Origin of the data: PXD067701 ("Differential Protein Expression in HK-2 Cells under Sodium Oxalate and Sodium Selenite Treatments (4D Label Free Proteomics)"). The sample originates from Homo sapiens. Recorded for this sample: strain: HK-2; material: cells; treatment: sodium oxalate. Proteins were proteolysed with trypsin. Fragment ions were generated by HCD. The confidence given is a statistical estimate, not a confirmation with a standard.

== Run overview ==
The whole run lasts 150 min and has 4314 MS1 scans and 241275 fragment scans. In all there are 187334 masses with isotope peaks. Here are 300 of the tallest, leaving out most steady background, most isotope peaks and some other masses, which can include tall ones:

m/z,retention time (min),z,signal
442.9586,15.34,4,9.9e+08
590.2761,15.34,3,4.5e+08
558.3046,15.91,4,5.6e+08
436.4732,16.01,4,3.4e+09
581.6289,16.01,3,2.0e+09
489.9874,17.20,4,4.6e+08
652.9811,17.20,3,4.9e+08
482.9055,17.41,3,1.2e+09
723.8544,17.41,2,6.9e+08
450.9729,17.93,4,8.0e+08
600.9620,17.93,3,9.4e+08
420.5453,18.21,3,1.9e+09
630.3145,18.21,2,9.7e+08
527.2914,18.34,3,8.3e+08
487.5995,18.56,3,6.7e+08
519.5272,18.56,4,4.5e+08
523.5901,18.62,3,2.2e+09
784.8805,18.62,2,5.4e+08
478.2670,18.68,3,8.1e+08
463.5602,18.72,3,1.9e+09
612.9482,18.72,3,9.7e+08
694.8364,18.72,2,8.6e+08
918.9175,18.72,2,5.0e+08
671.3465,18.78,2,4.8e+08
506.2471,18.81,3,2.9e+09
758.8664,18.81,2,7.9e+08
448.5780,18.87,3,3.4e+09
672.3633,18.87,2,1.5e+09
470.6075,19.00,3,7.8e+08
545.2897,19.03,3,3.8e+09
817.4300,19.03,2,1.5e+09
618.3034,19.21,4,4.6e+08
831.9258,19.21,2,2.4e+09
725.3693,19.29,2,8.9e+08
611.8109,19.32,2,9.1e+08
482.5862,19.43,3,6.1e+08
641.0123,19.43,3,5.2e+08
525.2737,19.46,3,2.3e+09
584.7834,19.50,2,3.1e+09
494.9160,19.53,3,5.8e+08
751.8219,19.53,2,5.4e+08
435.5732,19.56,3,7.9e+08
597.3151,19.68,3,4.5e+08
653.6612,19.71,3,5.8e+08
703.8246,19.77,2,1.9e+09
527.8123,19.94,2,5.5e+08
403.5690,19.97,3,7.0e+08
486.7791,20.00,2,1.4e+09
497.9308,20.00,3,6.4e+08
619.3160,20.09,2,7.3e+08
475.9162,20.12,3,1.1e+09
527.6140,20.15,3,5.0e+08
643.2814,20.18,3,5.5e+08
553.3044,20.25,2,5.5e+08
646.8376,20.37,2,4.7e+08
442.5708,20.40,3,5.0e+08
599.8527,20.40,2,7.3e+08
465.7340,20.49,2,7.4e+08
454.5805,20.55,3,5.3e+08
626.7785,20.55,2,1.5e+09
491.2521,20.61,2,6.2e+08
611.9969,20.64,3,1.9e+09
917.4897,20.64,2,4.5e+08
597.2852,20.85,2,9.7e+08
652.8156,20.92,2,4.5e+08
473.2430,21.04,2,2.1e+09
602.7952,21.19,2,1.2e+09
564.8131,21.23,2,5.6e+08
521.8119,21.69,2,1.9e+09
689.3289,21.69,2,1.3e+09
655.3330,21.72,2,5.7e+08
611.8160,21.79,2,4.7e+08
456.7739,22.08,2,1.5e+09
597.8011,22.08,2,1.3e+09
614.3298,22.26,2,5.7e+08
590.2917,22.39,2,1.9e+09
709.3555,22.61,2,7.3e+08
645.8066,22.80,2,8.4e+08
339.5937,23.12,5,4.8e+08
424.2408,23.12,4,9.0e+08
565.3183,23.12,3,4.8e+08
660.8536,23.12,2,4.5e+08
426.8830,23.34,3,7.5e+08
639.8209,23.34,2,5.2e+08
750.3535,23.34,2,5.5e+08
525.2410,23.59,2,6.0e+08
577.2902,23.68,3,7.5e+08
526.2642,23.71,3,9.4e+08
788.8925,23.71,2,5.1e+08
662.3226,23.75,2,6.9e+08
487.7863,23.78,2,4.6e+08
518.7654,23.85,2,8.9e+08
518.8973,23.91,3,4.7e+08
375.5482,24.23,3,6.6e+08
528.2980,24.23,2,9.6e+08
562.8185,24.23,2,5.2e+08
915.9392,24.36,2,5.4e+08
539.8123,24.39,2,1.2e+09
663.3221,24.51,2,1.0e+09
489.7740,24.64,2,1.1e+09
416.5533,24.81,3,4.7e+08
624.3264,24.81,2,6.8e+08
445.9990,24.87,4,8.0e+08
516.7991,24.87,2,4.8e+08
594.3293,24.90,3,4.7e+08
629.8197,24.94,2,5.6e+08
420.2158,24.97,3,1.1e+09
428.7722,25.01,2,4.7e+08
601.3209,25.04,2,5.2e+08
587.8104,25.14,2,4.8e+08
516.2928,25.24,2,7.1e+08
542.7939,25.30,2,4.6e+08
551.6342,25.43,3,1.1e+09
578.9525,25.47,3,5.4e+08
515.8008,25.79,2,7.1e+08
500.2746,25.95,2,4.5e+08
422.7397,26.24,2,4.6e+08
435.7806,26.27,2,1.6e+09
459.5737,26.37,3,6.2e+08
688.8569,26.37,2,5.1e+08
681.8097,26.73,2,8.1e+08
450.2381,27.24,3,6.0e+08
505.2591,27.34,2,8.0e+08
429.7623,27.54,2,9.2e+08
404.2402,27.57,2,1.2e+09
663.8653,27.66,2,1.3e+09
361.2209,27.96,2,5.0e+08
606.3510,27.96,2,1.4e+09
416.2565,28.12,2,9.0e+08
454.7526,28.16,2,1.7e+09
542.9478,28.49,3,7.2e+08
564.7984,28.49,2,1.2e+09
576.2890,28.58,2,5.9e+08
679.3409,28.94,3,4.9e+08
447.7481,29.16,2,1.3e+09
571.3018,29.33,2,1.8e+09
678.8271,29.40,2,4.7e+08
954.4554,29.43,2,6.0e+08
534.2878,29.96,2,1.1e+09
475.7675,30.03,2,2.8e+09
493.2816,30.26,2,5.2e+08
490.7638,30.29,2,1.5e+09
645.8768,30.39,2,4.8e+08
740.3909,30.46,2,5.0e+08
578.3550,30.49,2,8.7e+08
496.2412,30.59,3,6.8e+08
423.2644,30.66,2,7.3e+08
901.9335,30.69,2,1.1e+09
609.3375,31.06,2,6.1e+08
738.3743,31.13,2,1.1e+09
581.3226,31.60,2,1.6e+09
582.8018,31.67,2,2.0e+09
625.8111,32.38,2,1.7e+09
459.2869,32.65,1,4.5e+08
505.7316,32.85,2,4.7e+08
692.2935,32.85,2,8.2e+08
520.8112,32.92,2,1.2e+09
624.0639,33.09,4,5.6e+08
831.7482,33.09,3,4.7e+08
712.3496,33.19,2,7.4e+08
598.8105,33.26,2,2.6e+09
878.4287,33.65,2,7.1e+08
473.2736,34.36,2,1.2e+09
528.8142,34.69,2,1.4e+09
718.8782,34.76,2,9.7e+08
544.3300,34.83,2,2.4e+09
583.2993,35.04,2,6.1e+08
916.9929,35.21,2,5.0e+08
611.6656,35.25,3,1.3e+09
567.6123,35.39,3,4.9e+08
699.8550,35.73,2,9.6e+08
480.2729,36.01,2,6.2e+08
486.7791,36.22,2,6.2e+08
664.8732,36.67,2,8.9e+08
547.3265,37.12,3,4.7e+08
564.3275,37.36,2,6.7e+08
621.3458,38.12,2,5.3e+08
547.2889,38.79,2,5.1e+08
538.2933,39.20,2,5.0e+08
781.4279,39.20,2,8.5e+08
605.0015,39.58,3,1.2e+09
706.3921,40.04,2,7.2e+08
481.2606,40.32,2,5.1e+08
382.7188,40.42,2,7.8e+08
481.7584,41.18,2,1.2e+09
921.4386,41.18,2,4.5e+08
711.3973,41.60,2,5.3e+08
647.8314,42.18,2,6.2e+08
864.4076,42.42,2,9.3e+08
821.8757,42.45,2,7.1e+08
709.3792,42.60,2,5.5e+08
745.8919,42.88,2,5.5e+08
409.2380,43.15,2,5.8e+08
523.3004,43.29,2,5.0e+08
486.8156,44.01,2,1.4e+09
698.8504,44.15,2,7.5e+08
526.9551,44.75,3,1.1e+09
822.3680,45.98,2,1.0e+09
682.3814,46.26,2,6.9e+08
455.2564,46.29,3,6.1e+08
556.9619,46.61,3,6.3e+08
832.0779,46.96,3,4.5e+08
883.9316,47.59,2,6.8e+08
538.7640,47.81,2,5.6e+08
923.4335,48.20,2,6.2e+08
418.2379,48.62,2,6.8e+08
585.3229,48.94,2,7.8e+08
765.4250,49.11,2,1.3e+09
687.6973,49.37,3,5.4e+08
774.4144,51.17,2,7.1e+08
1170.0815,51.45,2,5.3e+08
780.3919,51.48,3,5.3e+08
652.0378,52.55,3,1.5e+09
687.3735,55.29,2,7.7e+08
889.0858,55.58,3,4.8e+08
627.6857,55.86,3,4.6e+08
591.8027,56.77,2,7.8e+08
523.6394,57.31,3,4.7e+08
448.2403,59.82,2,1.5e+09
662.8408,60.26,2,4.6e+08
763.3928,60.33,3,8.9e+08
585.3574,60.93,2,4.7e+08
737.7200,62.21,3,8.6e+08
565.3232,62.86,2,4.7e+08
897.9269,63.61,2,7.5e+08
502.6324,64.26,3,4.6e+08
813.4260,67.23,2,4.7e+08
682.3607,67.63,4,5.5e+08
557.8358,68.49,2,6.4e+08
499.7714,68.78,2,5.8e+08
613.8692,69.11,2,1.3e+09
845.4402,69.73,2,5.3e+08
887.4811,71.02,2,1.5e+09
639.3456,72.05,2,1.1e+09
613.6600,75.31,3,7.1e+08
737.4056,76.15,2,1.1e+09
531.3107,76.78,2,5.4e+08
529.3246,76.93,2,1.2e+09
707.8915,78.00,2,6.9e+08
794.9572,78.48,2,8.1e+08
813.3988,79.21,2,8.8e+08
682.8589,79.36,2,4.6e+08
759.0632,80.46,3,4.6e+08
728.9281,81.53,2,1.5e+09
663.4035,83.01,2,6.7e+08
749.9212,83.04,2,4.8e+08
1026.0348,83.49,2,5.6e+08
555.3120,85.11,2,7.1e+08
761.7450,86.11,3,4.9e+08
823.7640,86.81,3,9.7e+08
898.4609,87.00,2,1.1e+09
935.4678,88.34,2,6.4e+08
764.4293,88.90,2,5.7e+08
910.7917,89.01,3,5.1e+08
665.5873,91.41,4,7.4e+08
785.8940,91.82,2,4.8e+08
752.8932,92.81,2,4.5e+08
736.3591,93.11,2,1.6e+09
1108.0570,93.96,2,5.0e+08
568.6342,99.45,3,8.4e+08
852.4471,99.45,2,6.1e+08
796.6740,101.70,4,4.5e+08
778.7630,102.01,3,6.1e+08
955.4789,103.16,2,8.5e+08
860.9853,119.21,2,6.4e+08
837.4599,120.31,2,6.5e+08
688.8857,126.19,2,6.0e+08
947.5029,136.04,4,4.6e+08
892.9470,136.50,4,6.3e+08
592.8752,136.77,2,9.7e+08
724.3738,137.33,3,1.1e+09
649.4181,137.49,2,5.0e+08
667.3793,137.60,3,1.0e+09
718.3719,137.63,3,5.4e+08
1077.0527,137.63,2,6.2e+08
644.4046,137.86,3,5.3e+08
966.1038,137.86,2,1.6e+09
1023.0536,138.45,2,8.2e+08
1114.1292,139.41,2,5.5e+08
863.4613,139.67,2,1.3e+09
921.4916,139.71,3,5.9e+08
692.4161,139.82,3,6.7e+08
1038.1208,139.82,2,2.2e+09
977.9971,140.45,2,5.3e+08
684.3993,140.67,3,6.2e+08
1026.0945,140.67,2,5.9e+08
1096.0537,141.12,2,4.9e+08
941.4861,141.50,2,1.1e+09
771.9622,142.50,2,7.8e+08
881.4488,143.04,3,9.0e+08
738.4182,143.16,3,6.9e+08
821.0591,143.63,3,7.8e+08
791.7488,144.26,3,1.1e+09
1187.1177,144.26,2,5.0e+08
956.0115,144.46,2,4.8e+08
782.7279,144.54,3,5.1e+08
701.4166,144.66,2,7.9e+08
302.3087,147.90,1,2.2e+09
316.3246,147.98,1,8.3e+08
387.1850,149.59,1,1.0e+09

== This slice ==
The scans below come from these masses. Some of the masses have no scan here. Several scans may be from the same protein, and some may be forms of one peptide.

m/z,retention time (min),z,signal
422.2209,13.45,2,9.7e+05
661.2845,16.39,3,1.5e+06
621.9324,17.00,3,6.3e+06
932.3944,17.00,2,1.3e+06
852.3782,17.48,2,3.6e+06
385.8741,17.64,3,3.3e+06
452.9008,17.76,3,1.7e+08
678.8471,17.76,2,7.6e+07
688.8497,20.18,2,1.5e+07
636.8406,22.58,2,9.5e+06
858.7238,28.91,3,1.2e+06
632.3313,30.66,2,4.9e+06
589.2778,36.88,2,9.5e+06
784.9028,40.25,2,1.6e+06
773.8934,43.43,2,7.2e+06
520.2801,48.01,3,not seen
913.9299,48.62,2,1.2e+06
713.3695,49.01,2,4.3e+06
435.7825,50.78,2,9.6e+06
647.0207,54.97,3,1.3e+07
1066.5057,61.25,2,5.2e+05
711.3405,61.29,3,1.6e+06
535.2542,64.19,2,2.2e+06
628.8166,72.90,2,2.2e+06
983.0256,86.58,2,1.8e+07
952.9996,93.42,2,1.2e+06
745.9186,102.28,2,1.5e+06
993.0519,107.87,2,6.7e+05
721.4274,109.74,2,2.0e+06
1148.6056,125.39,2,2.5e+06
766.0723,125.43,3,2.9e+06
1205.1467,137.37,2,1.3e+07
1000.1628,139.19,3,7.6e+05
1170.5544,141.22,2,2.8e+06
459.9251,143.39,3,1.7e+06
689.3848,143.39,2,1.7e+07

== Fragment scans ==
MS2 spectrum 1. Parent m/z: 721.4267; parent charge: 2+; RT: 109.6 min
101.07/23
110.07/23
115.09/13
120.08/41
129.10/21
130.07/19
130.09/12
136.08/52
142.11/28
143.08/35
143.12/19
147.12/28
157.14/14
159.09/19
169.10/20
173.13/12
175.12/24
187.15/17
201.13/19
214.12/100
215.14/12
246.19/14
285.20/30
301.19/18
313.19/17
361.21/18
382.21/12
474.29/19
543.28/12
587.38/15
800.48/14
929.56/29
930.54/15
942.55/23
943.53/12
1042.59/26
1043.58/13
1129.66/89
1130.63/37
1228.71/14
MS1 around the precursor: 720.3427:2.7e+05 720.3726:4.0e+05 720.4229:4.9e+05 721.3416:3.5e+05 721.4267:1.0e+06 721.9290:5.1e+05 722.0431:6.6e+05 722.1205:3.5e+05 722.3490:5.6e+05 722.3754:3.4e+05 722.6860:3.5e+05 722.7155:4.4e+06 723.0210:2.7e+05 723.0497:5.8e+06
Proposed sequence: AAAVSLENVLLDVK (0.99)
Source protein: Formin-like protein 2 (FMNL2, Q96PY5) (or a close relative)
Peaks accounted for: a2+ (115.09); y1-H2O+ (129.10); y1-NH3+ (130.09); b2+ (143.08); y1+ (147.12); internal SL-CO (173.13); internal SL (201.13); b3+ (214.12); y2+ (246.19); b4+ (313.19); y3+ (361.21); b5-H2O+ (382.21); y4+ (474.29); y5+ (587.38); y7+ (800.48); y9+ (1042.59); y10+ (1129.66); y11+ (1228.71)

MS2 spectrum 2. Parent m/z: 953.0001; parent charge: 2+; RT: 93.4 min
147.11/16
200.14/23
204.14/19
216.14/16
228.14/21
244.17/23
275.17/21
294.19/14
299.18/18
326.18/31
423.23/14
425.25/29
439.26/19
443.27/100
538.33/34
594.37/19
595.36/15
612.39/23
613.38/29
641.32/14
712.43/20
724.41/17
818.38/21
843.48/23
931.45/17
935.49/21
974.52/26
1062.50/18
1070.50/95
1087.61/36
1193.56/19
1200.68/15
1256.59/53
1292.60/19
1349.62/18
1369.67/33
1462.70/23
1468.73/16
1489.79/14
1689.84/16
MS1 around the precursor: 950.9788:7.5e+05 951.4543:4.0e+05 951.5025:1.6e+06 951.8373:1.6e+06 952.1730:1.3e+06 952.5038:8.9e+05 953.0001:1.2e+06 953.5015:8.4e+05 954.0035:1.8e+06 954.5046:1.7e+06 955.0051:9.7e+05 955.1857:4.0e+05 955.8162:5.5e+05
Proposed sequence: SKAEC(cam)EILMMVGLPAAGK (0.99)
Source protein: Heterogeneous nuclear ribonucleoprotein U-like protein 1 (HNRNPUL1, Q9BUJ2)
Peaks accounted for: y1+ (147.11); internal KA (200.14); y2+ (204.14); b2+ (216.14); y3+ (275.17); y5+ (443.27); y7+ (613.38); y8+ (712.43); b7+ (818.38); y9+ (843.48); b8+ (931.45); y10+ (974.52); b9+ (1062.50); y11+ (1087.61); b10+ (1193.56); y12+ (1200.68); b11+ (1292.60); b12+ (1349.62); b13+ (1462.70); y14+ (1489.79); y16+ (1689.84)

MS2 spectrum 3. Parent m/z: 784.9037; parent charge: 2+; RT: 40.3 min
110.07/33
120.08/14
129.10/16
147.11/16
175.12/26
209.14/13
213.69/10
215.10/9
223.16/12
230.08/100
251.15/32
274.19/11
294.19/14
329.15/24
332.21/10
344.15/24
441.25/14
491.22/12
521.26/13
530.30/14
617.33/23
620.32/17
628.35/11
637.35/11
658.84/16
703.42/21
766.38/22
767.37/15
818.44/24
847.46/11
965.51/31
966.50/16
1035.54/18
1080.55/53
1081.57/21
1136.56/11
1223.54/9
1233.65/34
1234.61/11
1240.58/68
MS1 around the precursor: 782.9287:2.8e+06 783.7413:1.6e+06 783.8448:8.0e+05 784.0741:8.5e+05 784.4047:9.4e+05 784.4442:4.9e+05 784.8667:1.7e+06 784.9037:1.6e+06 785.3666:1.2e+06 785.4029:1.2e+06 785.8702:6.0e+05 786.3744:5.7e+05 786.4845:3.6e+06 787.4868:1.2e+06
Proposed sequence: FSTPTSTNIVSVC(cam)R (0.99)
Source protein: Phosphoribosylformylglycinamidine synthase (PFAS, O15067)
Peaks accounted for: imm(F) (120.08); y1+ (175.12); y4+ (521.26); y11++ (617.33); y5+ (620.32); y12-H2O++ (658.84); y7+ (847.46); y9+ (1035.54); y10+ (1136.56); y11+ (1233.65); b12+ (1234.61)

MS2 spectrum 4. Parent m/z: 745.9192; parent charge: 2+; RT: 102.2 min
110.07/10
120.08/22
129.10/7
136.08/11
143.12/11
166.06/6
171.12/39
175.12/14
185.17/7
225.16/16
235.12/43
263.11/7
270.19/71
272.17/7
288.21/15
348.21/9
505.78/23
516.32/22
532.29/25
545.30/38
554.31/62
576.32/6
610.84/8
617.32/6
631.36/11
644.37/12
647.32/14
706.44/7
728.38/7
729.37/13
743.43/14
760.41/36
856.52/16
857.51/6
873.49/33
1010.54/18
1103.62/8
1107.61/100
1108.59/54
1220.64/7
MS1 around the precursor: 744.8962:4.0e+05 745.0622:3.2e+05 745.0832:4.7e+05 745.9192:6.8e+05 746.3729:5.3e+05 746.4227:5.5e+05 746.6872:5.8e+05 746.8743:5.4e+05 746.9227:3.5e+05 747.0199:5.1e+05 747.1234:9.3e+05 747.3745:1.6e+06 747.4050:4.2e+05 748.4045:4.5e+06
Proposed sequence: DFTGTLIVVPDVSK (0.85)
Source protein: DNA replication licensing factor MCM6 (MCM6, Q14566)
Peaks accounted for: imm(F) (120.08); y1-H2O+ (129.10); b2+ (263.11); y5+ (545.30); y6+ (644.37); y7+ (743.43); y8+ (856.52)

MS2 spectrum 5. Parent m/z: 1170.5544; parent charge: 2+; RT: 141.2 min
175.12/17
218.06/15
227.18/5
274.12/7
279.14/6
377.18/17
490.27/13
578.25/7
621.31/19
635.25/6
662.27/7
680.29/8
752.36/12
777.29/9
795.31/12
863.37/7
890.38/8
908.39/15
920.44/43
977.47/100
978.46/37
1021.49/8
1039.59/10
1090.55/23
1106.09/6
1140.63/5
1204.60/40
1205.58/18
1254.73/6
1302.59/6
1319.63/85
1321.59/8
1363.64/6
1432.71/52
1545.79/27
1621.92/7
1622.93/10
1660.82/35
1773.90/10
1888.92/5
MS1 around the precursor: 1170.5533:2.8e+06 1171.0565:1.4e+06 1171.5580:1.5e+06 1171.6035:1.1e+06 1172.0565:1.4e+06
Proposed sequence: GC(cam)FSDLDLIDNLGPAMMLSDR (0.99)
Source protein: Nuclear pore complex protein Nup85 (NUP85, Q9BW27)
Peaks accounted for: y1+ (175.12); b2+ (218.06); internal LI (227.18); y3+ (377.18); y4+ (490.27); y5+ (621.31); b6-H2O+ (662.27); y6+ (752.36); b7-H2O+ (777.29); b7+ (795.31); b8-H2O+ (890.38); b8+ (908.39); y8+ (920.44); y9+ (977.47); b9+ (1021.49); y10+ (1090.55); y11+ (1204.60); y12-NH3+ (1302.59); y12+ (1319.63); b12+ (1363.64); y13+ (1432.71); y14+ (1545.79); y15+ (1660.82); y16+ (1773.90); y17+ (1888.92)

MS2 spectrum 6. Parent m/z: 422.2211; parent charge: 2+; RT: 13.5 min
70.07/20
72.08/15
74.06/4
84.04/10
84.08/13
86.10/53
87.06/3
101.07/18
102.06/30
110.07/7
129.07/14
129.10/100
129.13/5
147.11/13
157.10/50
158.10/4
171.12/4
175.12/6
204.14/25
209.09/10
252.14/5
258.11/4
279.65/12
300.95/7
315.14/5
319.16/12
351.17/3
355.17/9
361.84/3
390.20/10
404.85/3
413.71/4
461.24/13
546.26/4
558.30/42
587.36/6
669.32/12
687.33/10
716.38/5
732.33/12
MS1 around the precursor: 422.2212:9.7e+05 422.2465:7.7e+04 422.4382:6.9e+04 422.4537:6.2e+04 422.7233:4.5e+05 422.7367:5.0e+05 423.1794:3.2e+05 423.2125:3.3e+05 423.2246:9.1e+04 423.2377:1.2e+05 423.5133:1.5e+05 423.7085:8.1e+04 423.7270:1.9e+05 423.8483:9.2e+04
Proposed sequence: GVEPAADGK (0.99)
Source protein: Large ribosomal subunit protein eL28 (RPL28, P46779)
Peaks accounted for: imm(P) (70.07); imm(V) (72.08); imm(E-H2O) (84.04); imm(K-NH3) (84.08); imm(E) (102.06); a2+ (129.10); y1+ (147.11); b2+ (157.10); y2+ (204.14); internal AAD (258.11); y6++ (279.65); y3+ (319.16); internal PAAD (355.17); y4+ (390.20); prec-NH3++ (413.71); y5+ (461.24); y6+ (558.30); y7+ (687.33)

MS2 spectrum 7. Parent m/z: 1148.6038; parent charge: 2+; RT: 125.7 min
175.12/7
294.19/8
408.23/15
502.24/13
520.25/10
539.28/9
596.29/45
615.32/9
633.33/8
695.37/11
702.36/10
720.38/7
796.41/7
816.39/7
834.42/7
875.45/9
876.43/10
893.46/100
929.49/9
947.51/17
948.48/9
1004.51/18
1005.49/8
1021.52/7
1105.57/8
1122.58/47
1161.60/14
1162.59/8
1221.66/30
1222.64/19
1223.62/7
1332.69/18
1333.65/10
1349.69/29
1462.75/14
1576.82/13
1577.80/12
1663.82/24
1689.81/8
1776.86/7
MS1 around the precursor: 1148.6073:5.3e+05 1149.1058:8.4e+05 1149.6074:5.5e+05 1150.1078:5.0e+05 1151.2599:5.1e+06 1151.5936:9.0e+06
Proposed sequence: LDFGSLSNLQVTQPTVGMNFK (0.99)
Source protein: Small ribosomal subunit protein eS17 (RPS17, P08708)
Peaks accounted for: y2+ (294.19); y3+ (408.23); b5-H2O+ (502.24); b5+ (520.25); y4+ (539.28); y5+ (596.29); b6-H2O+ (615.32); b6+ (633.33); y6+ (695.37); b7-H2O+ (702.36); b7+ (720.38); y7+ (796.41); b8-H2O+ (816.39); b8+ (834.42); y8-H2O+ (875.45); y8-NH3+ (876.43); y8+ (893.46); b9-H2O+ (929.49); b9+ (947.51); y9-NH3+ (1004.51); y9+ (1021.52); y10+ (1122.58); y11+ (1221.66); y12-NH3+ (1332.69); y12+ (1349.69); y14+ (1576.82); y15+ (1663.82)

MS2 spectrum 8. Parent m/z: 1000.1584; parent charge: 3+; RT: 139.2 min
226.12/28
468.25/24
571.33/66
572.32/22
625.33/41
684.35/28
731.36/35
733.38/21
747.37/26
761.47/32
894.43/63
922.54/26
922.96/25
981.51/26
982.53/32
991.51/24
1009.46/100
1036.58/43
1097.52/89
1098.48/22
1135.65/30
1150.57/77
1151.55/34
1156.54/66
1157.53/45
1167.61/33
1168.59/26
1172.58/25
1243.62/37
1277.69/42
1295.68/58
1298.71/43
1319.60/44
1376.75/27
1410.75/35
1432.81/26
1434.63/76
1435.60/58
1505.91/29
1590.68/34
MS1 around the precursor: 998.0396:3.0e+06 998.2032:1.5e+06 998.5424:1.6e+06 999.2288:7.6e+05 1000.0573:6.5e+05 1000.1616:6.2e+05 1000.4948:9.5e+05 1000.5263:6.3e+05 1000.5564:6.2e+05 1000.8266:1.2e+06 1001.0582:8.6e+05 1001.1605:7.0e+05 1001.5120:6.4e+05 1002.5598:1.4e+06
Proposed sequence: ASGLFAHPSLWQLGVDYFDYC(cam)PELGR (0.90)
Source protein: Nuclear pore complex protein Nup85 (NUP85, Q9BW27)
Peaks accounted for: y5+ (571.33); b7+ (684.35); y6+ (731.36); b14++ (733.38); y7+ (894.43); b10+ (981.51); y16++ (1009.46); y9+ (1156.54); b11+ (1167.61); b12+ (1295.68); y10+ (1319.60); y11+ (1434.63); y13+ (1590.68)

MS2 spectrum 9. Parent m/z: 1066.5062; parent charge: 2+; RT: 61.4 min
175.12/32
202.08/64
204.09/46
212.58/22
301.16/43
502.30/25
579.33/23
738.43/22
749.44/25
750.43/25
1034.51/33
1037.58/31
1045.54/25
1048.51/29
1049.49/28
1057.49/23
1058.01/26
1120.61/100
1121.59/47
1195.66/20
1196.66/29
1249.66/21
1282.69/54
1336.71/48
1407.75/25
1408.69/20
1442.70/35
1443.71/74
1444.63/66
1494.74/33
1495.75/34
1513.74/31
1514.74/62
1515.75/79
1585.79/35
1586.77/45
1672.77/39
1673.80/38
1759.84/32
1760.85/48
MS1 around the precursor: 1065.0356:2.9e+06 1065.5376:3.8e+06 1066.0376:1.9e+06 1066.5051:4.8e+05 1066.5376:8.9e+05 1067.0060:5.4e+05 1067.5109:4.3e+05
Proposed sequence: DSGAC(cam)FSASEPDAVHVVLDR (0.90)
Source protein: Glutamine amidotransferase-like class 1 domain-containing protein 1 (GATD1, Q8NB37)
Peaks accounted for: y1+ (175.12); y4+ (502.30); y6+ (738.43); prec-H2O++ (1057.49); y10+ (1120.61); y11+ (1249.66); y12+ (1336.71); y13+ (1407.75); y14+ (1494.74); y14+ 13C (1495.75)

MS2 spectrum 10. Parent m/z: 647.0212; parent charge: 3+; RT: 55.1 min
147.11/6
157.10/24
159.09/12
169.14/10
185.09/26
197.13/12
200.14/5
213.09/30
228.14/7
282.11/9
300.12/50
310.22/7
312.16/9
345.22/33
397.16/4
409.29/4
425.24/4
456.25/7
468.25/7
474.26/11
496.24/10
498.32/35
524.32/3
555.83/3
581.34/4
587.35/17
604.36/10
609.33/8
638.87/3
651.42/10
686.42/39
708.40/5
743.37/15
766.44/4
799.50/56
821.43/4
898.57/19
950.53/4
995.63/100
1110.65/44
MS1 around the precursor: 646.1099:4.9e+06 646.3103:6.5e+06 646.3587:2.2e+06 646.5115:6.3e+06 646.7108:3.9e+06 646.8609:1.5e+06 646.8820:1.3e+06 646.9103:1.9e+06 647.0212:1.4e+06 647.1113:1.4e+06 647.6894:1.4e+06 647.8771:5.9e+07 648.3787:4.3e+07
Proposed sequence: no confident match

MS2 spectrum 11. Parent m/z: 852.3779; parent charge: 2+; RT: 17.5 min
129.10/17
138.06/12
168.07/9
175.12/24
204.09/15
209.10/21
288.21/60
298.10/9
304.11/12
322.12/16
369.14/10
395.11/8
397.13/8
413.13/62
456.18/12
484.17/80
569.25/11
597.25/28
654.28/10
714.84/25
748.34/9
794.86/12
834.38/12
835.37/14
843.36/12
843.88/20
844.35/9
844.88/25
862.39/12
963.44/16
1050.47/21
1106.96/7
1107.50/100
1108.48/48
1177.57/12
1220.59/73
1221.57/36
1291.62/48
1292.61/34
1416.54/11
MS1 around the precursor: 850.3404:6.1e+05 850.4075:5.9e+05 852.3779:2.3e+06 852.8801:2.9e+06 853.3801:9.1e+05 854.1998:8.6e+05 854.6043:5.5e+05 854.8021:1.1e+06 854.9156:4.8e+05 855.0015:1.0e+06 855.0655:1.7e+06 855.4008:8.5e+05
Proposed sequence: DC(cam)HALGSTNGQC(cam)DIR (0.99)
Source protein: Laminin subunit gamma-1 (LAMC1, P11047)
Peaks accounted for: y1+ (175.12); internal HA (209.10); y2+ (288.21); internal C(cam)H (298.10); internal C(cam)HA (369.14); b3-H2O+ (395.11); b3+ (413.13); b4+ (484.17); a5+ (569.25); b5+ (597.25); b6+ (654.28); y13++ (714.84); y6+ (748.34); y14++ (794.86); y7+ (862.39); y8+ (963.44); y9+ (1050.47); y10+ (1107.50); y11+ (1220.59); y12+ (1291.62); b13+ (1416.54)

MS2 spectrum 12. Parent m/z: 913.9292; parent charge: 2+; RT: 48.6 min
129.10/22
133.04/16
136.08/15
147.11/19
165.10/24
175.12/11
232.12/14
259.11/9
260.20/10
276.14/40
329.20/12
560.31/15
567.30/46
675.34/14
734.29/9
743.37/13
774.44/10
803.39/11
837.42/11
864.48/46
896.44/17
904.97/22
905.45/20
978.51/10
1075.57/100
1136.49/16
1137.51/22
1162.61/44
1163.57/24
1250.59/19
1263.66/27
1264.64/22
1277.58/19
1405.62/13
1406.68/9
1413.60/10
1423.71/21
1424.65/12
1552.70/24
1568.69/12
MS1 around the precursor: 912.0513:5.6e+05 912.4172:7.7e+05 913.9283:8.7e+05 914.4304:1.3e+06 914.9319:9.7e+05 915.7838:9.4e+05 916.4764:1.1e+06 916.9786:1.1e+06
Proposed sequence: VGSC(cam)C(cam)TSPNPTVC(cam)FLK (0.99)
Source protein: Vitamin D-binding protein (GC, Q3MHN5, Bos taurus), a common contaminant
Peaks accounted for: a2+ (129.10); imm(C(cam)) (133.04); y1+ (147.11); y2+ (260.20); y4+ (567.30); y7+ (864.48); y8+ (978.51); y9+ (1075.57); y10+ (1162.61); y11+ (1263.66); y12-NH3+ (1406.68); y12+ (1423.71)

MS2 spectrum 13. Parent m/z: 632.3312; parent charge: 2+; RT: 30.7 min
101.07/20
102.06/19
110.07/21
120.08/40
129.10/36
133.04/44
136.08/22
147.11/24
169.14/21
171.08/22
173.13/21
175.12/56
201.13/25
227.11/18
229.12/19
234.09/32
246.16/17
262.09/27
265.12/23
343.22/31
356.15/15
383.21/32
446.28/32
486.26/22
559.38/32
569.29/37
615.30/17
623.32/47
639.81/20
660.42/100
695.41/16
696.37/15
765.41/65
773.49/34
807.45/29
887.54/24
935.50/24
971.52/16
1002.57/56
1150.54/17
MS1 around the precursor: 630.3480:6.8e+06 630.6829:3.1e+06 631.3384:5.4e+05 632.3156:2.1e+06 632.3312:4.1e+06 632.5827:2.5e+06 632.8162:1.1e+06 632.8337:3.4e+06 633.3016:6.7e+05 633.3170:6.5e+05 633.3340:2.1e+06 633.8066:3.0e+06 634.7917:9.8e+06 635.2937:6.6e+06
Proposed sequence: C(cam)TDNLTLTVAR (0.99)
Source protein: PDZ and LIM domain protein 1 (PDLIM1, O00151)
Peaks accounted for: a1+ (133.04); y1+ (175.12); a2+ (234.09); b2+ (262.09); y4+ (446.28); y6+ (660.42); y7+ (773.49); y8+ (887.54); y9+ (1002.57)

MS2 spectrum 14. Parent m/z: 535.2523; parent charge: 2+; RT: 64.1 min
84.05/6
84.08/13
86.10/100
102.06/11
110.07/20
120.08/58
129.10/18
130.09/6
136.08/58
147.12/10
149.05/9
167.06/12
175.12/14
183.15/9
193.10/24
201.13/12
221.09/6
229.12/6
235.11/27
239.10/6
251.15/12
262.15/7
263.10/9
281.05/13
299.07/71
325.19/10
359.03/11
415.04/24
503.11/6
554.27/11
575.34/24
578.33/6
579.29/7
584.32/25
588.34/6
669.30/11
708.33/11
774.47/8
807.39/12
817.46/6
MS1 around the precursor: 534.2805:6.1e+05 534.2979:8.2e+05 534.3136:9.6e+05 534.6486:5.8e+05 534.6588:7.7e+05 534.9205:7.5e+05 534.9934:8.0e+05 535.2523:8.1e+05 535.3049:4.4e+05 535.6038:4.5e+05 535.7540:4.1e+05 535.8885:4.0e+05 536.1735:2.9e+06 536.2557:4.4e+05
Proposed sequence: unknown

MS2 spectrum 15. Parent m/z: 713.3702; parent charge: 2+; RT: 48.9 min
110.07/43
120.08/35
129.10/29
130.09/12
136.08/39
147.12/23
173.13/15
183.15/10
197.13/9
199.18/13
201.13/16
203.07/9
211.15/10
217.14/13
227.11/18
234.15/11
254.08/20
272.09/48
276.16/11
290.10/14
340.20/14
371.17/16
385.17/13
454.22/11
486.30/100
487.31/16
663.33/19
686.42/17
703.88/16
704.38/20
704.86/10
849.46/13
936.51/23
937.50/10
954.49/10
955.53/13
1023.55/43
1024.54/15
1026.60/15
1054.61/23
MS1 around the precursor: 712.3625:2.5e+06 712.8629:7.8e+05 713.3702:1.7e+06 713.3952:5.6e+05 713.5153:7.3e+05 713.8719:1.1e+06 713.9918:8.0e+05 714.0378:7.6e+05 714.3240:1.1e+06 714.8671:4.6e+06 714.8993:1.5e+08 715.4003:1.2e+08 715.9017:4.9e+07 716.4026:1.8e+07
Proposed sequence: DSSLSSYTVPLEK (0.99)
Source protein: Ataxin-2-like protein (ATXN2L, Q8WWM7)
Peaks accounted for: y1-H2O+ (129.10); y1-NH3+ (130.09); imm(Y) (136.08); y1+ (147.12); internal SL-CO (173.13); internal PL-CO (183.15); internal VP (197.13); internal SL (201.13); b2+ (203.07); internal PL (211.15); b3-H2O+ (272.09); y2+ (276.16); b3+ (290.10); y4+ (486.30); y6+ (686.42); prec-NH3++ (704.86); y8+ (936.51); y9+ (1023.55)

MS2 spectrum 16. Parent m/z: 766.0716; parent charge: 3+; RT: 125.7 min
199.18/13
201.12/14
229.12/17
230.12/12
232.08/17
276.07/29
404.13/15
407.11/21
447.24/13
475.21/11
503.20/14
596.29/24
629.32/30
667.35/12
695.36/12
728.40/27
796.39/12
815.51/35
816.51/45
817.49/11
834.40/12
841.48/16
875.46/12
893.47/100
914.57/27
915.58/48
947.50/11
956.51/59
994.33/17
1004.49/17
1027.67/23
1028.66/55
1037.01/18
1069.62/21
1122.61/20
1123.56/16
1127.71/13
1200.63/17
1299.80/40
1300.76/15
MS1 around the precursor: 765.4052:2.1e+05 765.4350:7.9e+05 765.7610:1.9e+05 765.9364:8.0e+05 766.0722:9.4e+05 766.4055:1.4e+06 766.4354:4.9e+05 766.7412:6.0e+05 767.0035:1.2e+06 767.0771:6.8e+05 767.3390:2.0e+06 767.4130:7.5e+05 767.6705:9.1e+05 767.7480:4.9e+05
Same neutral mass as scan 7, at another charge and at about the same time. Recurring here: that scan's b8+, b9+, y5+, y6+ and y8+.
Proposed sequence: LDFGSLSNLQVTQPTVGMNFK (0.90)
Source protein: Small ribosomal subunit protein eS17 (RPS17, P08708)
Peaks accounted for: a2+ (201.12); b2+ (229.12); y8++ (447.24); y5+ (596.29); y6+ (695.36); b8+ (834.40); y8-H2O+ (875.46); y8+ (893.47); b9+ (947.50); y9-NH3+ (1004.49)

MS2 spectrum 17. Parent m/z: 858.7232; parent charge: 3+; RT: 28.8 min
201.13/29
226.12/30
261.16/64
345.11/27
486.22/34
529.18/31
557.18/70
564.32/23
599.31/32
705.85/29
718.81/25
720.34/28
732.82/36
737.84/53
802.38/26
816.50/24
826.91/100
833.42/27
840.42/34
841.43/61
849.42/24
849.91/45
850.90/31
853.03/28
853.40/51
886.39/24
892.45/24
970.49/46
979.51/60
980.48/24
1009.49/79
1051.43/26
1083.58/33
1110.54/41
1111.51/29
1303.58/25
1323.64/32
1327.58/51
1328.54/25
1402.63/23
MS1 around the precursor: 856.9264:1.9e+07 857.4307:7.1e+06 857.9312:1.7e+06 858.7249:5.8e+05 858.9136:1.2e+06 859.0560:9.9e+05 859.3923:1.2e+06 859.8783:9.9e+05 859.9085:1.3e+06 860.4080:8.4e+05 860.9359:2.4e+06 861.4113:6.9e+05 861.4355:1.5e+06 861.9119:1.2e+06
Proposed sequence: C(cam)GDSHPESPVGFGHMSTTGC(cam)VLNK (0.90)
Source protein: Choline/ethanolaminephosphotransferase 1 (CEPT1, Q9Y6K0)
Peaks accounted for: y2+ (261.16); b5+ (557.18); b14++ (732.82); prec-NH3+++ (853.03); y9+ (979.51); y19++ (1009.49); b20++ (1051.43); y10+ (1110.54)

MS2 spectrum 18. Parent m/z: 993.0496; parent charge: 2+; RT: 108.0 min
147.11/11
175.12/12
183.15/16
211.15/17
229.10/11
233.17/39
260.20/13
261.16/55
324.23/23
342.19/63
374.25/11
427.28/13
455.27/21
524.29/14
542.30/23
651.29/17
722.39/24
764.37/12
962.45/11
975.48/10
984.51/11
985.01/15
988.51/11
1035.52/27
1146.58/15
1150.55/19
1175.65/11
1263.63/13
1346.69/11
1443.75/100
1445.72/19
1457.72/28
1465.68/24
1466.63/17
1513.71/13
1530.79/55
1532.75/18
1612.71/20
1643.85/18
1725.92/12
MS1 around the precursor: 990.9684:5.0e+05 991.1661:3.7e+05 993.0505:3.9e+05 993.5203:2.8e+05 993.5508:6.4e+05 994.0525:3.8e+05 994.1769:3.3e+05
Proposed sequence: MPILSPGNTQTLTELELK (0.90)
Source protein: Nuclear pore complex protein Nup85 (NUP85, Q9BW27)
Peaks accounted for: y1+ (147.11); internal PI-CO (183.15); internal PI (211.15); b2+ (229.10); y2+ (260.20); internal PIL (324.23); b3+ (342.19); b4+ (455.27); b5-H2O+ (524.29); b5+ (542.30); y13++ (722.39); prec-NH3++ (984.51); prec-NH3++ 13C (985.01); y10+ (1175.65); y12+ (1346.69); y13+ (1443.75); y14+ (1530.79)

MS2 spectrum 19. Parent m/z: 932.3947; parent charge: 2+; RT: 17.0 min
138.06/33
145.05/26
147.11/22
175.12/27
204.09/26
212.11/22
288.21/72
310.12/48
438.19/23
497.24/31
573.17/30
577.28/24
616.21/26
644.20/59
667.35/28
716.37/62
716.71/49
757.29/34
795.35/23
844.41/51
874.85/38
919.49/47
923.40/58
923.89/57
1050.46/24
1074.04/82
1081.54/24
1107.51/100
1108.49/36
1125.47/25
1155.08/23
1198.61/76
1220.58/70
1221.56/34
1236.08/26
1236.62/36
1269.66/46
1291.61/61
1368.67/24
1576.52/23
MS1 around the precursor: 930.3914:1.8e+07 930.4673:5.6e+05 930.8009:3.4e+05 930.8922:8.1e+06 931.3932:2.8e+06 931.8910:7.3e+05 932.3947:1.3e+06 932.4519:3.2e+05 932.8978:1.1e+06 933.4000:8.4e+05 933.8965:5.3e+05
Compared with scan 11, the neutral mass is about 160.03 Da heavier. Shared peaks include that scan's y1+, y2+, y9+, y10+, y11+ and y12+. Moved by the same mass: that scan's b3+ to 573.17 (b4+ here), b4+ to 644.20 (b5+ here), b5+ to 757.29 (b6+ here).
Proposed sequence: C(cam)DC(cam)HALGSTNGQC(cam)DIR (0.90)
Source protein: Laminin subunit gamma-1 (LAMC1, P11047)
Peaks accounted for: y1+ (175.12); y2+ (288.21); b4+ (573.17); a5+ (616.21); b5+ (644.20); b6+ (757.29); prec-H2O++ (923.40); prec-NH3++ (923.89); y9+ (1050.46); y10+ (1107.51); y11+ (1220.58); y12+ (1291.61)

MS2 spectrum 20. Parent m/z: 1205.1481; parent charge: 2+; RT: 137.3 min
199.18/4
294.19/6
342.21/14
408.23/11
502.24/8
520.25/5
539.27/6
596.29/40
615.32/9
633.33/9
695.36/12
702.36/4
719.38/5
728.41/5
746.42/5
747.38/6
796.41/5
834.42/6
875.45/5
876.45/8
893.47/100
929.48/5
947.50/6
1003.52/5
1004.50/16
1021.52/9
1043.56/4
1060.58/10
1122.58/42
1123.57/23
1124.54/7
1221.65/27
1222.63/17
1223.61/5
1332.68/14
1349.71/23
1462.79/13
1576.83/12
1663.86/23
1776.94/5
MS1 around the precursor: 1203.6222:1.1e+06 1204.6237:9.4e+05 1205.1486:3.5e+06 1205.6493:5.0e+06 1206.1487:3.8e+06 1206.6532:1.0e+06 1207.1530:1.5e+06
Against scan 7, this peptide measures about 113.09 Da heavier. Recurring here: that scan's y7+, y8+, y9+, y10+, y11+, y12+, y14+ and y15+. Moved by the same mass: that scan's b5+ to 633.33 (b6+ here), b6+ to 746.42 (b7+ here), b8+ to 947.50 (b9+ here), b9+ to 1060.58 (b10+ here).
Proposed sequence: LLDFGSLSNLQVTQPTVGMNFK (0.99)
Source protein: Small ribosomal subunit protein eS17 (RPS17, P08708)
Peaks accounted for: a2+ (199.18); y2+ (294.19); b3+ (342.21); y3+ (408.23); y4+ (539.27); y5+ (596.29); b6-H2O+ (615.32); b6+ (633.33); y6+ (695.36); b7-H2O+ (728.41); b7+ (746.42); y7+ (796.41); y8-H2O+ (875.45); y8-NH3+ (876.45); y8+ (893.47); b9-H2O+ (929.48); b9+ (947.50); y9-H2O+ (1003.52); y9-NH3+ (1004.50); y9+ (1021.52); b10-NH3+ (1043.56); b10+ (1060.58); y10+ (1122.58); y11+ (1221.65); y12-NH3+ (1332.68); y12+ (1349.71); y13+ (1462.79); y14+ (1576.83); y15+ (1663.86); y16+ (1776.94)

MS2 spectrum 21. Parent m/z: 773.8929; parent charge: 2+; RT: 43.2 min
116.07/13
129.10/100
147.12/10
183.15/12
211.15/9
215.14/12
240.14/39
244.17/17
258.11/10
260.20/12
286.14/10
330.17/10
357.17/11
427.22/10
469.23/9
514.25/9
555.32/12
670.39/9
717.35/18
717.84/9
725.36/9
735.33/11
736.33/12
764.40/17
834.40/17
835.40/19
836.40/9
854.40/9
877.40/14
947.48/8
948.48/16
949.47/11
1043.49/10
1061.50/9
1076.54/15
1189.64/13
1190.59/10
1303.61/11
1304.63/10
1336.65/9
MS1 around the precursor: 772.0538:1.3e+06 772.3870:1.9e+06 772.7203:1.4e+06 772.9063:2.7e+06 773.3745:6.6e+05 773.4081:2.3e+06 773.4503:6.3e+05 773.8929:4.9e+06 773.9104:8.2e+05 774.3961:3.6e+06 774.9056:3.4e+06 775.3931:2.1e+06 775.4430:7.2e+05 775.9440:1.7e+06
Proposed sequence: LPSGC(cam)FNTPSIEKP (0.85)
Source protein: Laminin subunit gamma-1 (LAMC1, P11047)
Peaks accounted for: y1+ (116.07); a2+ (183.15); b2+ (211.15); y2+ (244.17); y5-H2O+ (555.32); y6+ (670.39); y13++ (717.35); b8+ (877.40); b12+ (1303.61)

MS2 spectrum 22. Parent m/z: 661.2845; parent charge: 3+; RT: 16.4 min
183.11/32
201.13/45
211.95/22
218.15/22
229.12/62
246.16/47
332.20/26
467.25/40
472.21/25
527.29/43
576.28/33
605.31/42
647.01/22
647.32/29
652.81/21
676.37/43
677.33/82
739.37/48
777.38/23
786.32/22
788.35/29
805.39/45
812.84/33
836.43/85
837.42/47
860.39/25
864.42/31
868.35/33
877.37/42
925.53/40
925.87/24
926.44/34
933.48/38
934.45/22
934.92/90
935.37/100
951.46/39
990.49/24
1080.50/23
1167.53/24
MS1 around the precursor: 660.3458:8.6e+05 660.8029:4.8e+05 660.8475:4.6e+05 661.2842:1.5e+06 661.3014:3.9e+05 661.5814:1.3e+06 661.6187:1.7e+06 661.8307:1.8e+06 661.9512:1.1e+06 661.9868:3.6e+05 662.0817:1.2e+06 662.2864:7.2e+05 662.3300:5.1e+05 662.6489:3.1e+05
Proposed sequence: LDEC(cam)C(cam)HSESSTAC(cam)LNAK (0.99)
Source protein: Vitamin D-binding protein (GC, Q3MHN5, Bos taurus), a common contaminant
Peaks accounted for: a2+ (201.13); y2+ (218.15); b2+ (229.12); y3+ (332.20); y5+ (605.31); y12++ (652.81); y7+ (777.38); y14++ (812.84); y8+ (864.42); y15-H2O++ (868.35); y15++ (877.37); y16-H2O++ (925.87); y9-NH3+ (934.45); y9+ (951.46); y10+ (1080.50); y11+ (1167.53)

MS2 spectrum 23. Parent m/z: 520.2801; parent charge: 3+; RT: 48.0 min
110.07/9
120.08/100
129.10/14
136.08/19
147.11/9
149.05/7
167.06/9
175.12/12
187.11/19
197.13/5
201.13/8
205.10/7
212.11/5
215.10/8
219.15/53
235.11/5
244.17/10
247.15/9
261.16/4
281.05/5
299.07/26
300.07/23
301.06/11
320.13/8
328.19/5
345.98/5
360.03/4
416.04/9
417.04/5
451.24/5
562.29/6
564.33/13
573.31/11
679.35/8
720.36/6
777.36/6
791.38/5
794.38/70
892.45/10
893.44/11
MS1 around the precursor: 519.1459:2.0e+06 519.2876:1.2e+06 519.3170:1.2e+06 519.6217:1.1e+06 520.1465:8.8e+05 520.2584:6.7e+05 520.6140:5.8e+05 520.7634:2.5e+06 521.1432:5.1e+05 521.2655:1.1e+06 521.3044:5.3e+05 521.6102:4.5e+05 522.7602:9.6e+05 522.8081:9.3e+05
Proposed sequence: DVLIQQATQC(cam)LNR (0.60)
Source protein: Heterogeneous nuclear ribonucleoprotein U-like protein 1 (HNRNPUL1, Q9BUJ2), if the peptide is right
Peaks accounted for: y1+ (175.12); a2+ (187.11); b2+ (215.10); b3+ (328.19); y4+ (562.29); y6+ (791.38)

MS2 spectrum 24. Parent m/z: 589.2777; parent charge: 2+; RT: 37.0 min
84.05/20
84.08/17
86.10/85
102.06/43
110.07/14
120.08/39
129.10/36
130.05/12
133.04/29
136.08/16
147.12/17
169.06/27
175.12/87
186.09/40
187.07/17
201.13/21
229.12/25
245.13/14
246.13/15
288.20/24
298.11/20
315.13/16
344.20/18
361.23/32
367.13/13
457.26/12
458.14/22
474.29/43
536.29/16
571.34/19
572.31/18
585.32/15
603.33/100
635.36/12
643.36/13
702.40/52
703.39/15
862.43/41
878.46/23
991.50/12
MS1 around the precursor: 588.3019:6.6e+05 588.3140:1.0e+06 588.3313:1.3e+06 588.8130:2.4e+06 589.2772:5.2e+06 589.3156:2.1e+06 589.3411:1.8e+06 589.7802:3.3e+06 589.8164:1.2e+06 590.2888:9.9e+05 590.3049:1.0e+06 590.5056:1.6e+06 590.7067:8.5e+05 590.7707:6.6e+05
Proposed sequence: EGEC(cam)VEWLR (0.99)
Source protein: HLA class I histocompatibility antigen, B alpha chain (HLA-B, P01889)
Peaks accounted for: imm(E-H2O) (84.05); imm(L/I) (86.10); a1+ (102.06); imm(C(cam)) (133.04); b2-H2O+ (169.06); y1+ (175.12); b2+ (187.07); internal VE (229.12); y2+ (288.20); b3-H2O+ (298.11); y3-NH3+ (457.26); b4-H2O+ (458.14); y3+ (474.29); y4-H2O+ (585.32); y4+ (603.33); y5+ (702.40); y6+ (862.43)

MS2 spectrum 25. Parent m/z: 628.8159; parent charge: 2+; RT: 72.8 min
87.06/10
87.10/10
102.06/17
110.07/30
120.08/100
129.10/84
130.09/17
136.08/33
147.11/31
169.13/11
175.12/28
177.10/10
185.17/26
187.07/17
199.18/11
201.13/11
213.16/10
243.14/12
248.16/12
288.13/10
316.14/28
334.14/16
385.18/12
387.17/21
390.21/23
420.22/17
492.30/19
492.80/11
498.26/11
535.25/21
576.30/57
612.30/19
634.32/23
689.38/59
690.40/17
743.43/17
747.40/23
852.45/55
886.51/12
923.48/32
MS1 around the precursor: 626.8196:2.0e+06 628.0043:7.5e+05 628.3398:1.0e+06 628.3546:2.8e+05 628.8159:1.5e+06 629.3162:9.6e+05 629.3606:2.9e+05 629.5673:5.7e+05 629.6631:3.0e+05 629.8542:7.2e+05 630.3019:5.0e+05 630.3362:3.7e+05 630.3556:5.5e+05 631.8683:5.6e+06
Proposed sequence: EGFAYLWSGAR (0.99)
Source protein: Heterogeneous nuclear ribonucleoprotein U-like protein 1 (HNRNPUL1, Q9BUJ2)
Peaks accounted for: a1+ (102.06); imm(F) (120.08); imm(Y) (136.08); y1+ (175.12); b2+ (187.07); b3-H2O+ (316.14); b3+ (334.14); b4-H2O+ (387.17); y4+ (390.21); y5+ (576.30); y6+ (689.38); y7+ (852.45); y8+ (923.48)

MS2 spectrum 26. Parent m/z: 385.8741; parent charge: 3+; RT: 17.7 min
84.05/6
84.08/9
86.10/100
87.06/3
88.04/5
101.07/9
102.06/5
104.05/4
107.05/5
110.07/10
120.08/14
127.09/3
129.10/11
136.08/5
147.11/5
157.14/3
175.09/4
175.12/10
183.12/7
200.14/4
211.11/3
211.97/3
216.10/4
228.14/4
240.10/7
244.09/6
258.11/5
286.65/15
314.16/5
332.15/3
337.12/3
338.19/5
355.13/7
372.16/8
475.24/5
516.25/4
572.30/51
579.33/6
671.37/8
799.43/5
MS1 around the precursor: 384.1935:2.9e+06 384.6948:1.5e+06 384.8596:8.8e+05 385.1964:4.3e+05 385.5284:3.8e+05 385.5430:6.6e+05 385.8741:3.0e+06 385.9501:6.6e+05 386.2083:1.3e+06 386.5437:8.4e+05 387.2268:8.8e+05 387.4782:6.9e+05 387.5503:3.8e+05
Proposed sequence: LNEQVPHYR (0.99)
Source protein: Casein kinase II subunit beta (CSNK2B, P67870)
Peaks accounted for: imm(E-H2O) (84.05); imm(L/I) (86.10); imm(N) (87.06); imm(Q) (101.07); imm(E) (102.06); imm(H) (110.07); imm(Y) (136.08); y1+ (175.12); a2+ (200.14); b2-NH3+ (211.11); b2+ (228.14); y4++ (286.65); y2+ (338.19); internal NEQ (372.16); y3+ (475.24); y4+ (572.30); y5+ (671.37); y6+ (799.43)

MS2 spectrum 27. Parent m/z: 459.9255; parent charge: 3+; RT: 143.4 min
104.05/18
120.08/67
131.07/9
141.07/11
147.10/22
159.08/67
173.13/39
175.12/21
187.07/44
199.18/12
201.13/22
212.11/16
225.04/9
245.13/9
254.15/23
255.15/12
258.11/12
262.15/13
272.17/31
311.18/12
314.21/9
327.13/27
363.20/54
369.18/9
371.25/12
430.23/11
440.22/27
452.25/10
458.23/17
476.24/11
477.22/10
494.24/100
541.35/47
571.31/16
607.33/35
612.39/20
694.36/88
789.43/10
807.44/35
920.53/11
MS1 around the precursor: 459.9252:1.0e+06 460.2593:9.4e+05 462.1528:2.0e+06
Proposed sequence: DAASLLLSLMTSR (0.99)
Source protein: Nuclear pore complex protein Nup85 (NUP85, Q9BW27)
Peaks accounted for: imm(M) (104.05); a2+ (159.08); internal SL-CO (173.13); y1+ (175.12); b2+ (187.07); internal SL (201.13); y2-NH3+ (245.13); b3+ (258.11); y2+ (262.15); internal SLL (314.21); b4-H2O+ (327.13); y3+ (363.20); a5+ (430.23); b5-H2O+ (440.22); y8-NH3++ (452.25); b5+ (458.23); y4-NH3+ (477.22); y4+ (494.24); b6+ (571.31); y5+ (607.33); y6+ (694.36); y7-H2O+ (789.43); y7+ (807.44); y8+ (920.53)

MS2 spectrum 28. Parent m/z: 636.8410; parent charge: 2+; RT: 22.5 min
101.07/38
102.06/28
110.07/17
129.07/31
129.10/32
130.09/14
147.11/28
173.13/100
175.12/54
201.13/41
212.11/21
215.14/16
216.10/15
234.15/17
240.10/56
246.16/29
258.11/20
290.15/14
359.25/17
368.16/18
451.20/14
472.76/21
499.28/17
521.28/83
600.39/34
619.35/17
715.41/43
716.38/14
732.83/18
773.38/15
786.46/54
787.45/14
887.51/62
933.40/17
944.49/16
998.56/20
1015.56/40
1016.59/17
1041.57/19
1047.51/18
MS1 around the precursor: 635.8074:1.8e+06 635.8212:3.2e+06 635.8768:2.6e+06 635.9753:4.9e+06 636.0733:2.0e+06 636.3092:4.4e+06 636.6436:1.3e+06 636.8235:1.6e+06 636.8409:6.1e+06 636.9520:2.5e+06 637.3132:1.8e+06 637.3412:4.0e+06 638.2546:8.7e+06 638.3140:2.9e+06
Proposed sequence: EQQTADQLLAR (0.99)
Source protein: Laminin subunit gamma-1 (LAMC1, P11047)
Peaks accounted for: imm(Q) (101.07); a1+ (102.06); y1+ (175.12); b2-H2O+ (240.10); y2+ (246.16); b2+ (258.11); y3+ (359.25); b3-H2O+ (368.16); y9-H2O++ (499.28); y5+ (600.39); y6+ (715.41); y7+ (786.46); y8+ (887.51); y9-NH3+ (998.56); y9+ (1015.56)

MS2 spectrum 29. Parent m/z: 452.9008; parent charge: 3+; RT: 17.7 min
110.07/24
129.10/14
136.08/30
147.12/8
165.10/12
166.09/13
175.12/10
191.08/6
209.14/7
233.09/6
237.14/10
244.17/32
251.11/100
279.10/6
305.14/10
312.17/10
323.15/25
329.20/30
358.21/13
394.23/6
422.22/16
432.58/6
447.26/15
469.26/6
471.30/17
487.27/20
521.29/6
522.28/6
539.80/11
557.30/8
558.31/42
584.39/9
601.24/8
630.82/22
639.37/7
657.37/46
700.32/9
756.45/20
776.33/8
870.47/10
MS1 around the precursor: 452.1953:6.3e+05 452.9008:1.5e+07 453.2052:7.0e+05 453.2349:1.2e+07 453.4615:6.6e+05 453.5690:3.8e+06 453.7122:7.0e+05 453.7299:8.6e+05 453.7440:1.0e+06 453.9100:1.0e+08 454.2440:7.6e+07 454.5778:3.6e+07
Proposed sequence: DYGQHVVAGTPGR (0.99)
Source protein: Eukaryotic initiation factor 4A-III (EIF4A3, P38919)
Peaks accounted for: imm(H) (110.07); imm(Y) (136.08); y3++ (165.10); y1+ (175.12); internal HV (237.14); a2+ (251.11); b2+ (279.10); y3-NH3+ (312.17); internal GQH (323.15); y3+ (329.20); internal GQHV (422.22); y9++ (447.26); y5-H2O+ (469.26); y5+ (487.27); y11++ (539.80); y6+ (558.31); b5+ (601.24); y7+ (657.37); b6+ (700.32); y8+ (756.45)

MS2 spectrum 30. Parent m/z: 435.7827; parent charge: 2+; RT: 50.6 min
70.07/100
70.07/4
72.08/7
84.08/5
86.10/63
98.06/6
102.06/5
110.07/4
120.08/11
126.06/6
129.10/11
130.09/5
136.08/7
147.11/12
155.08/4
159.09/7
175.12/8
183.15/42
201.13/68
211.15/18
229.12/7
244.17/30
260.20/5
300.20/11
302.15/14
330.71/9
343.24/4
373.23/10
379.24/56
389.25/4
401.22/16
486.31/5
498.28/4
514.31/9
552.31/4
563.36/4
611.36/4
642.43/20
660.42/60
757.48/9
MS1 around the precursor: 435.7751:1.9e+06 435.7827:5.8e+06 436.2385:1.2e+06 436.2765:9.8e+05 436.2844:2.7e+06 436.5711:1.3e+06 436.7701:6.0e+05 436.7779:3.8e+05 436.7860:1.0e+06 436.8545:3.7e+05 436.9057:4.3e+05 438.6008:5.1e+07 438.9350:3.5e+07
Proposed sequence: LPPGFVLK (0.98)
Source protein: Zinc finger CCCH domain-containing protein 15 (ZC3H15, Q8WU90)
Peaks accounted for: imm(P) (70.07); imm(V) (72.08); imm(K-NH3) (84.08); imm(L/I) (86.10); imm(F) (120.08); y1-H2O+ (129.10); y1-NH3+ (130.09); y1+ (147.11); internal PG (155.08); a2+ (183.15); b2+ (211.15); y2+ (260.20); internal PGF (302.15); y6++ (330.71); y7++ (379.24); internal PGFV (401.22); internal PPGFV (498.28); internal PGFVL (514.31); y5+ (563.36); b6+ (611.36); y6+ (660.42)

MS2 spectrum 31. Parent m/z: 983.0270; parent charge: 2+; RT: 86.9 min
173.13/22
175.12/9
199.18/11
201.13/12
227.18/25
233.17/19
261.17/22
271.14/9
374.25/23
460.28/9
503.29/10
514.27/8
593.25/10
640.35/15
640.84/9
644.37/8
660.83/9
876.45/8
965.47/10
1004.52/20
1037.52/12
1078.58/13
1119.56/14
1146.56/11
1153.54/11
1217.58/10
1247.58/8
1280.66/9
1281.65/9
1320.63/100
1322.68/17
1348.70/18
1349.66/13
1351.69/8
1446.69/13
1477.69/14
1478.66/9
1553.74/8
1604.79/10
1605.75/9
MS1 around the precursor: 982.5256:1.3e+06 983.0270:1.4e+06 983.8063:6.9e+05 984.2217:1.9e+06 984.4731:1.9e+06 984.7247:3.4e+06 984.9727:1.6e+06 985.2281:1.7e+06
Proposed sequence: LLFIETQDGAETSVALEK picked at isotope +1 (0.60) / LLFIETQ(deam)DGAETSVALEK (0.25) / LFVGNLPADITEDEFKR picked at isotope +1 (0.05)
Source protein: General transcription and DNA repair factor IIH helicase subunit XPD (ERCC2, P18074)
Fragments explained for the leading candidate: a2+ (199.18); b2+ (227.18); b3+ (374.25); y4+ (460.28); y10+ (1004.52); y11+ (1119.56); b11+ (1217.58); y14+ (1477.69)

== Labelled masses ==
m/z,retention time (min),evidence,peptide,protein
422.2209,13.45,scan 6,GVEPAADGK,RPL28
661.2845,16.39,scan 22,LDEC(cam)C(cam)HSESSTAC(cam)LNAK,"GC of Bos taurus, a contaminant"
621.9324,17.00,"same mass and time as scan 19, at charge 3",C(cam)DC(cam)HALGSTNGQC(cam)DIR,LAMC1
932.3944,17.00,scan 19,C(cam)DC(cam)HALGSTNGQC(cam)DIR,LAMC1
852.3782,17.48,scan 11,DC(cam)HALGSTNGQC(cam)DIR,LAMC1
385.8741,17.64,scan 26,LNEQVPHYR,CSNK2B
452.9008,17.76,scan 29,DYGQHVVAGTPGR,EIF4A3
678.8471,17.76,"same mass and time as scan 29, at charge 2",DYGQHVVAGTPGR,EIF4A3
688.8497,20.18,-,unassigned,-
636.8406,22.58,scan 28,EQQTADQLLAR,LAMC1
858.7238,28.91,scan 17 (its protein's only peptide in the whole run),C(cam)GDSHPESPVGFGHMSTTGC(cam)VLNK,CEPT1 (rests on one peptide)
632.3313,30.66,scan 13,C(cam)TDNLTLTVAR,PDLIM1
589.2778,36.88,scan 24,EGEC(cam)VEWLR,HLA-B
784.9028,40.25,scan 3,FSTPTSTNIVSVC(cam)R,PFAS
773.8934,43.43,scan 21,LPSGC(cam)FNTPSIEKP,LAMC1
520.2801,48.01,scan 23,DVLIQQATQC(cam)LNR (uncertain),"HNRNPUL1, if the peptide is right"
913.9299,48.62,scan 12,VGSC(cam)C(cam)TSPNPTVC(cam)FLK,"GC of Bos taurus, a contaminant"
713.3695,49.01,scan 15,DSSLSSYTVPLEK,ATXN2L
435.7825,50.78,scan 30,LPPGFVLK,ZC3H15
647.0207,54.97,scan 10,unassigned,-
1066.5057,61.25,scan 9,DSGAC(cam)FSASEPDAVHVVLDR,GATD1
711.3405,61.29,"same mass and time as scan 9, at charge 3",DSGAC(cam)FSASEPDAVHVVLDR,GATD1
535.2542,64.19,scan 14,unassigned,-
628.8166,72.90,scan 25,EGFAYLWSGAR,HNRNPUL1
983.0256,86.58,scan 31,LLFIETQDGAETSVALEK picked at isotope +1 (uncertain),ERCC2
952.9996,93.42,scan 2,SKAEC(cam)EILMMVGLPAAGK,HNRNPUL1
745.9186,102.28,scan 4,DFTGTLIVVPDVSK,MCM6
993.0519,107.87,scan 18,MPILSPGNTQTLTELELK,NUP85
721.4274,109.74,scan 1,AAAVSLENVLLDVK,FMNL2 (or a close relative)
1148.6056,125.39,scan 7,LDFGSLSNLQVTQPTVGMNFK,RPS17
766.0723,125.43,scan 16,LDFGSLSNLQVTQPTVGMNFK,RPS17
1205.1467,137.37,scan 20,LLDFGSLSNLQVTQPTVGMNFK,RPS17
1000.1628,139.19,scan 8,ASGLFAHPSLWQLGVDYFDYC(cam)PELGR,NUP85
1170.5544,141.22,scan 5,GC(cam)FSDLDLIDNLGPAMMLSDR,NUP85
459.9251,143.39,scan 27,DAASLLLSLMTSR,NUP85
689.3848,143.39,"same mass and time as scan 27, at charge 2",DAASLLLSLMTSR,NUP85

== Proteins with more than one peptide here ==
- Scans 2 and 25: 2 peptides of Heterogeneous nuclear ribonucleoprotein U-like protein 1 (HNRNPUL1, Q9BUJ2). These scans cover residues 237-247 and 417-434 of its 856 residues. Scan 23 may belong here too.
- Scans 5, 8, 18 and 27: 4 peptides of Nuclear pore complex protein Nup85 (NUP85, Q9BW27). These scans cover residues 240-257, 407-432, 514-534 and 555-567 of its 656 residues.
- Scans 7, 16 and 20: 2 peptides of Small ribosomal subunit protein eS17 (RPS17, P08708). These scans cover residues 108-129 of its 135 residues.
- Scans 11, 19, 21 and 28: 4 peptides of Laminin subunit gamma-1 (LAMC1, P11047). These scans cover residues 935-950, 1331-1341 and 1596-1609 of its 1609 residues.
- Scans 12 and 22: 2 peptides of Vitamin D-binding protein (GC, Q3MHN5, Bos taurus), a common contaminant. These scans cover residues 186-201 and 371-387 of its 474 residues.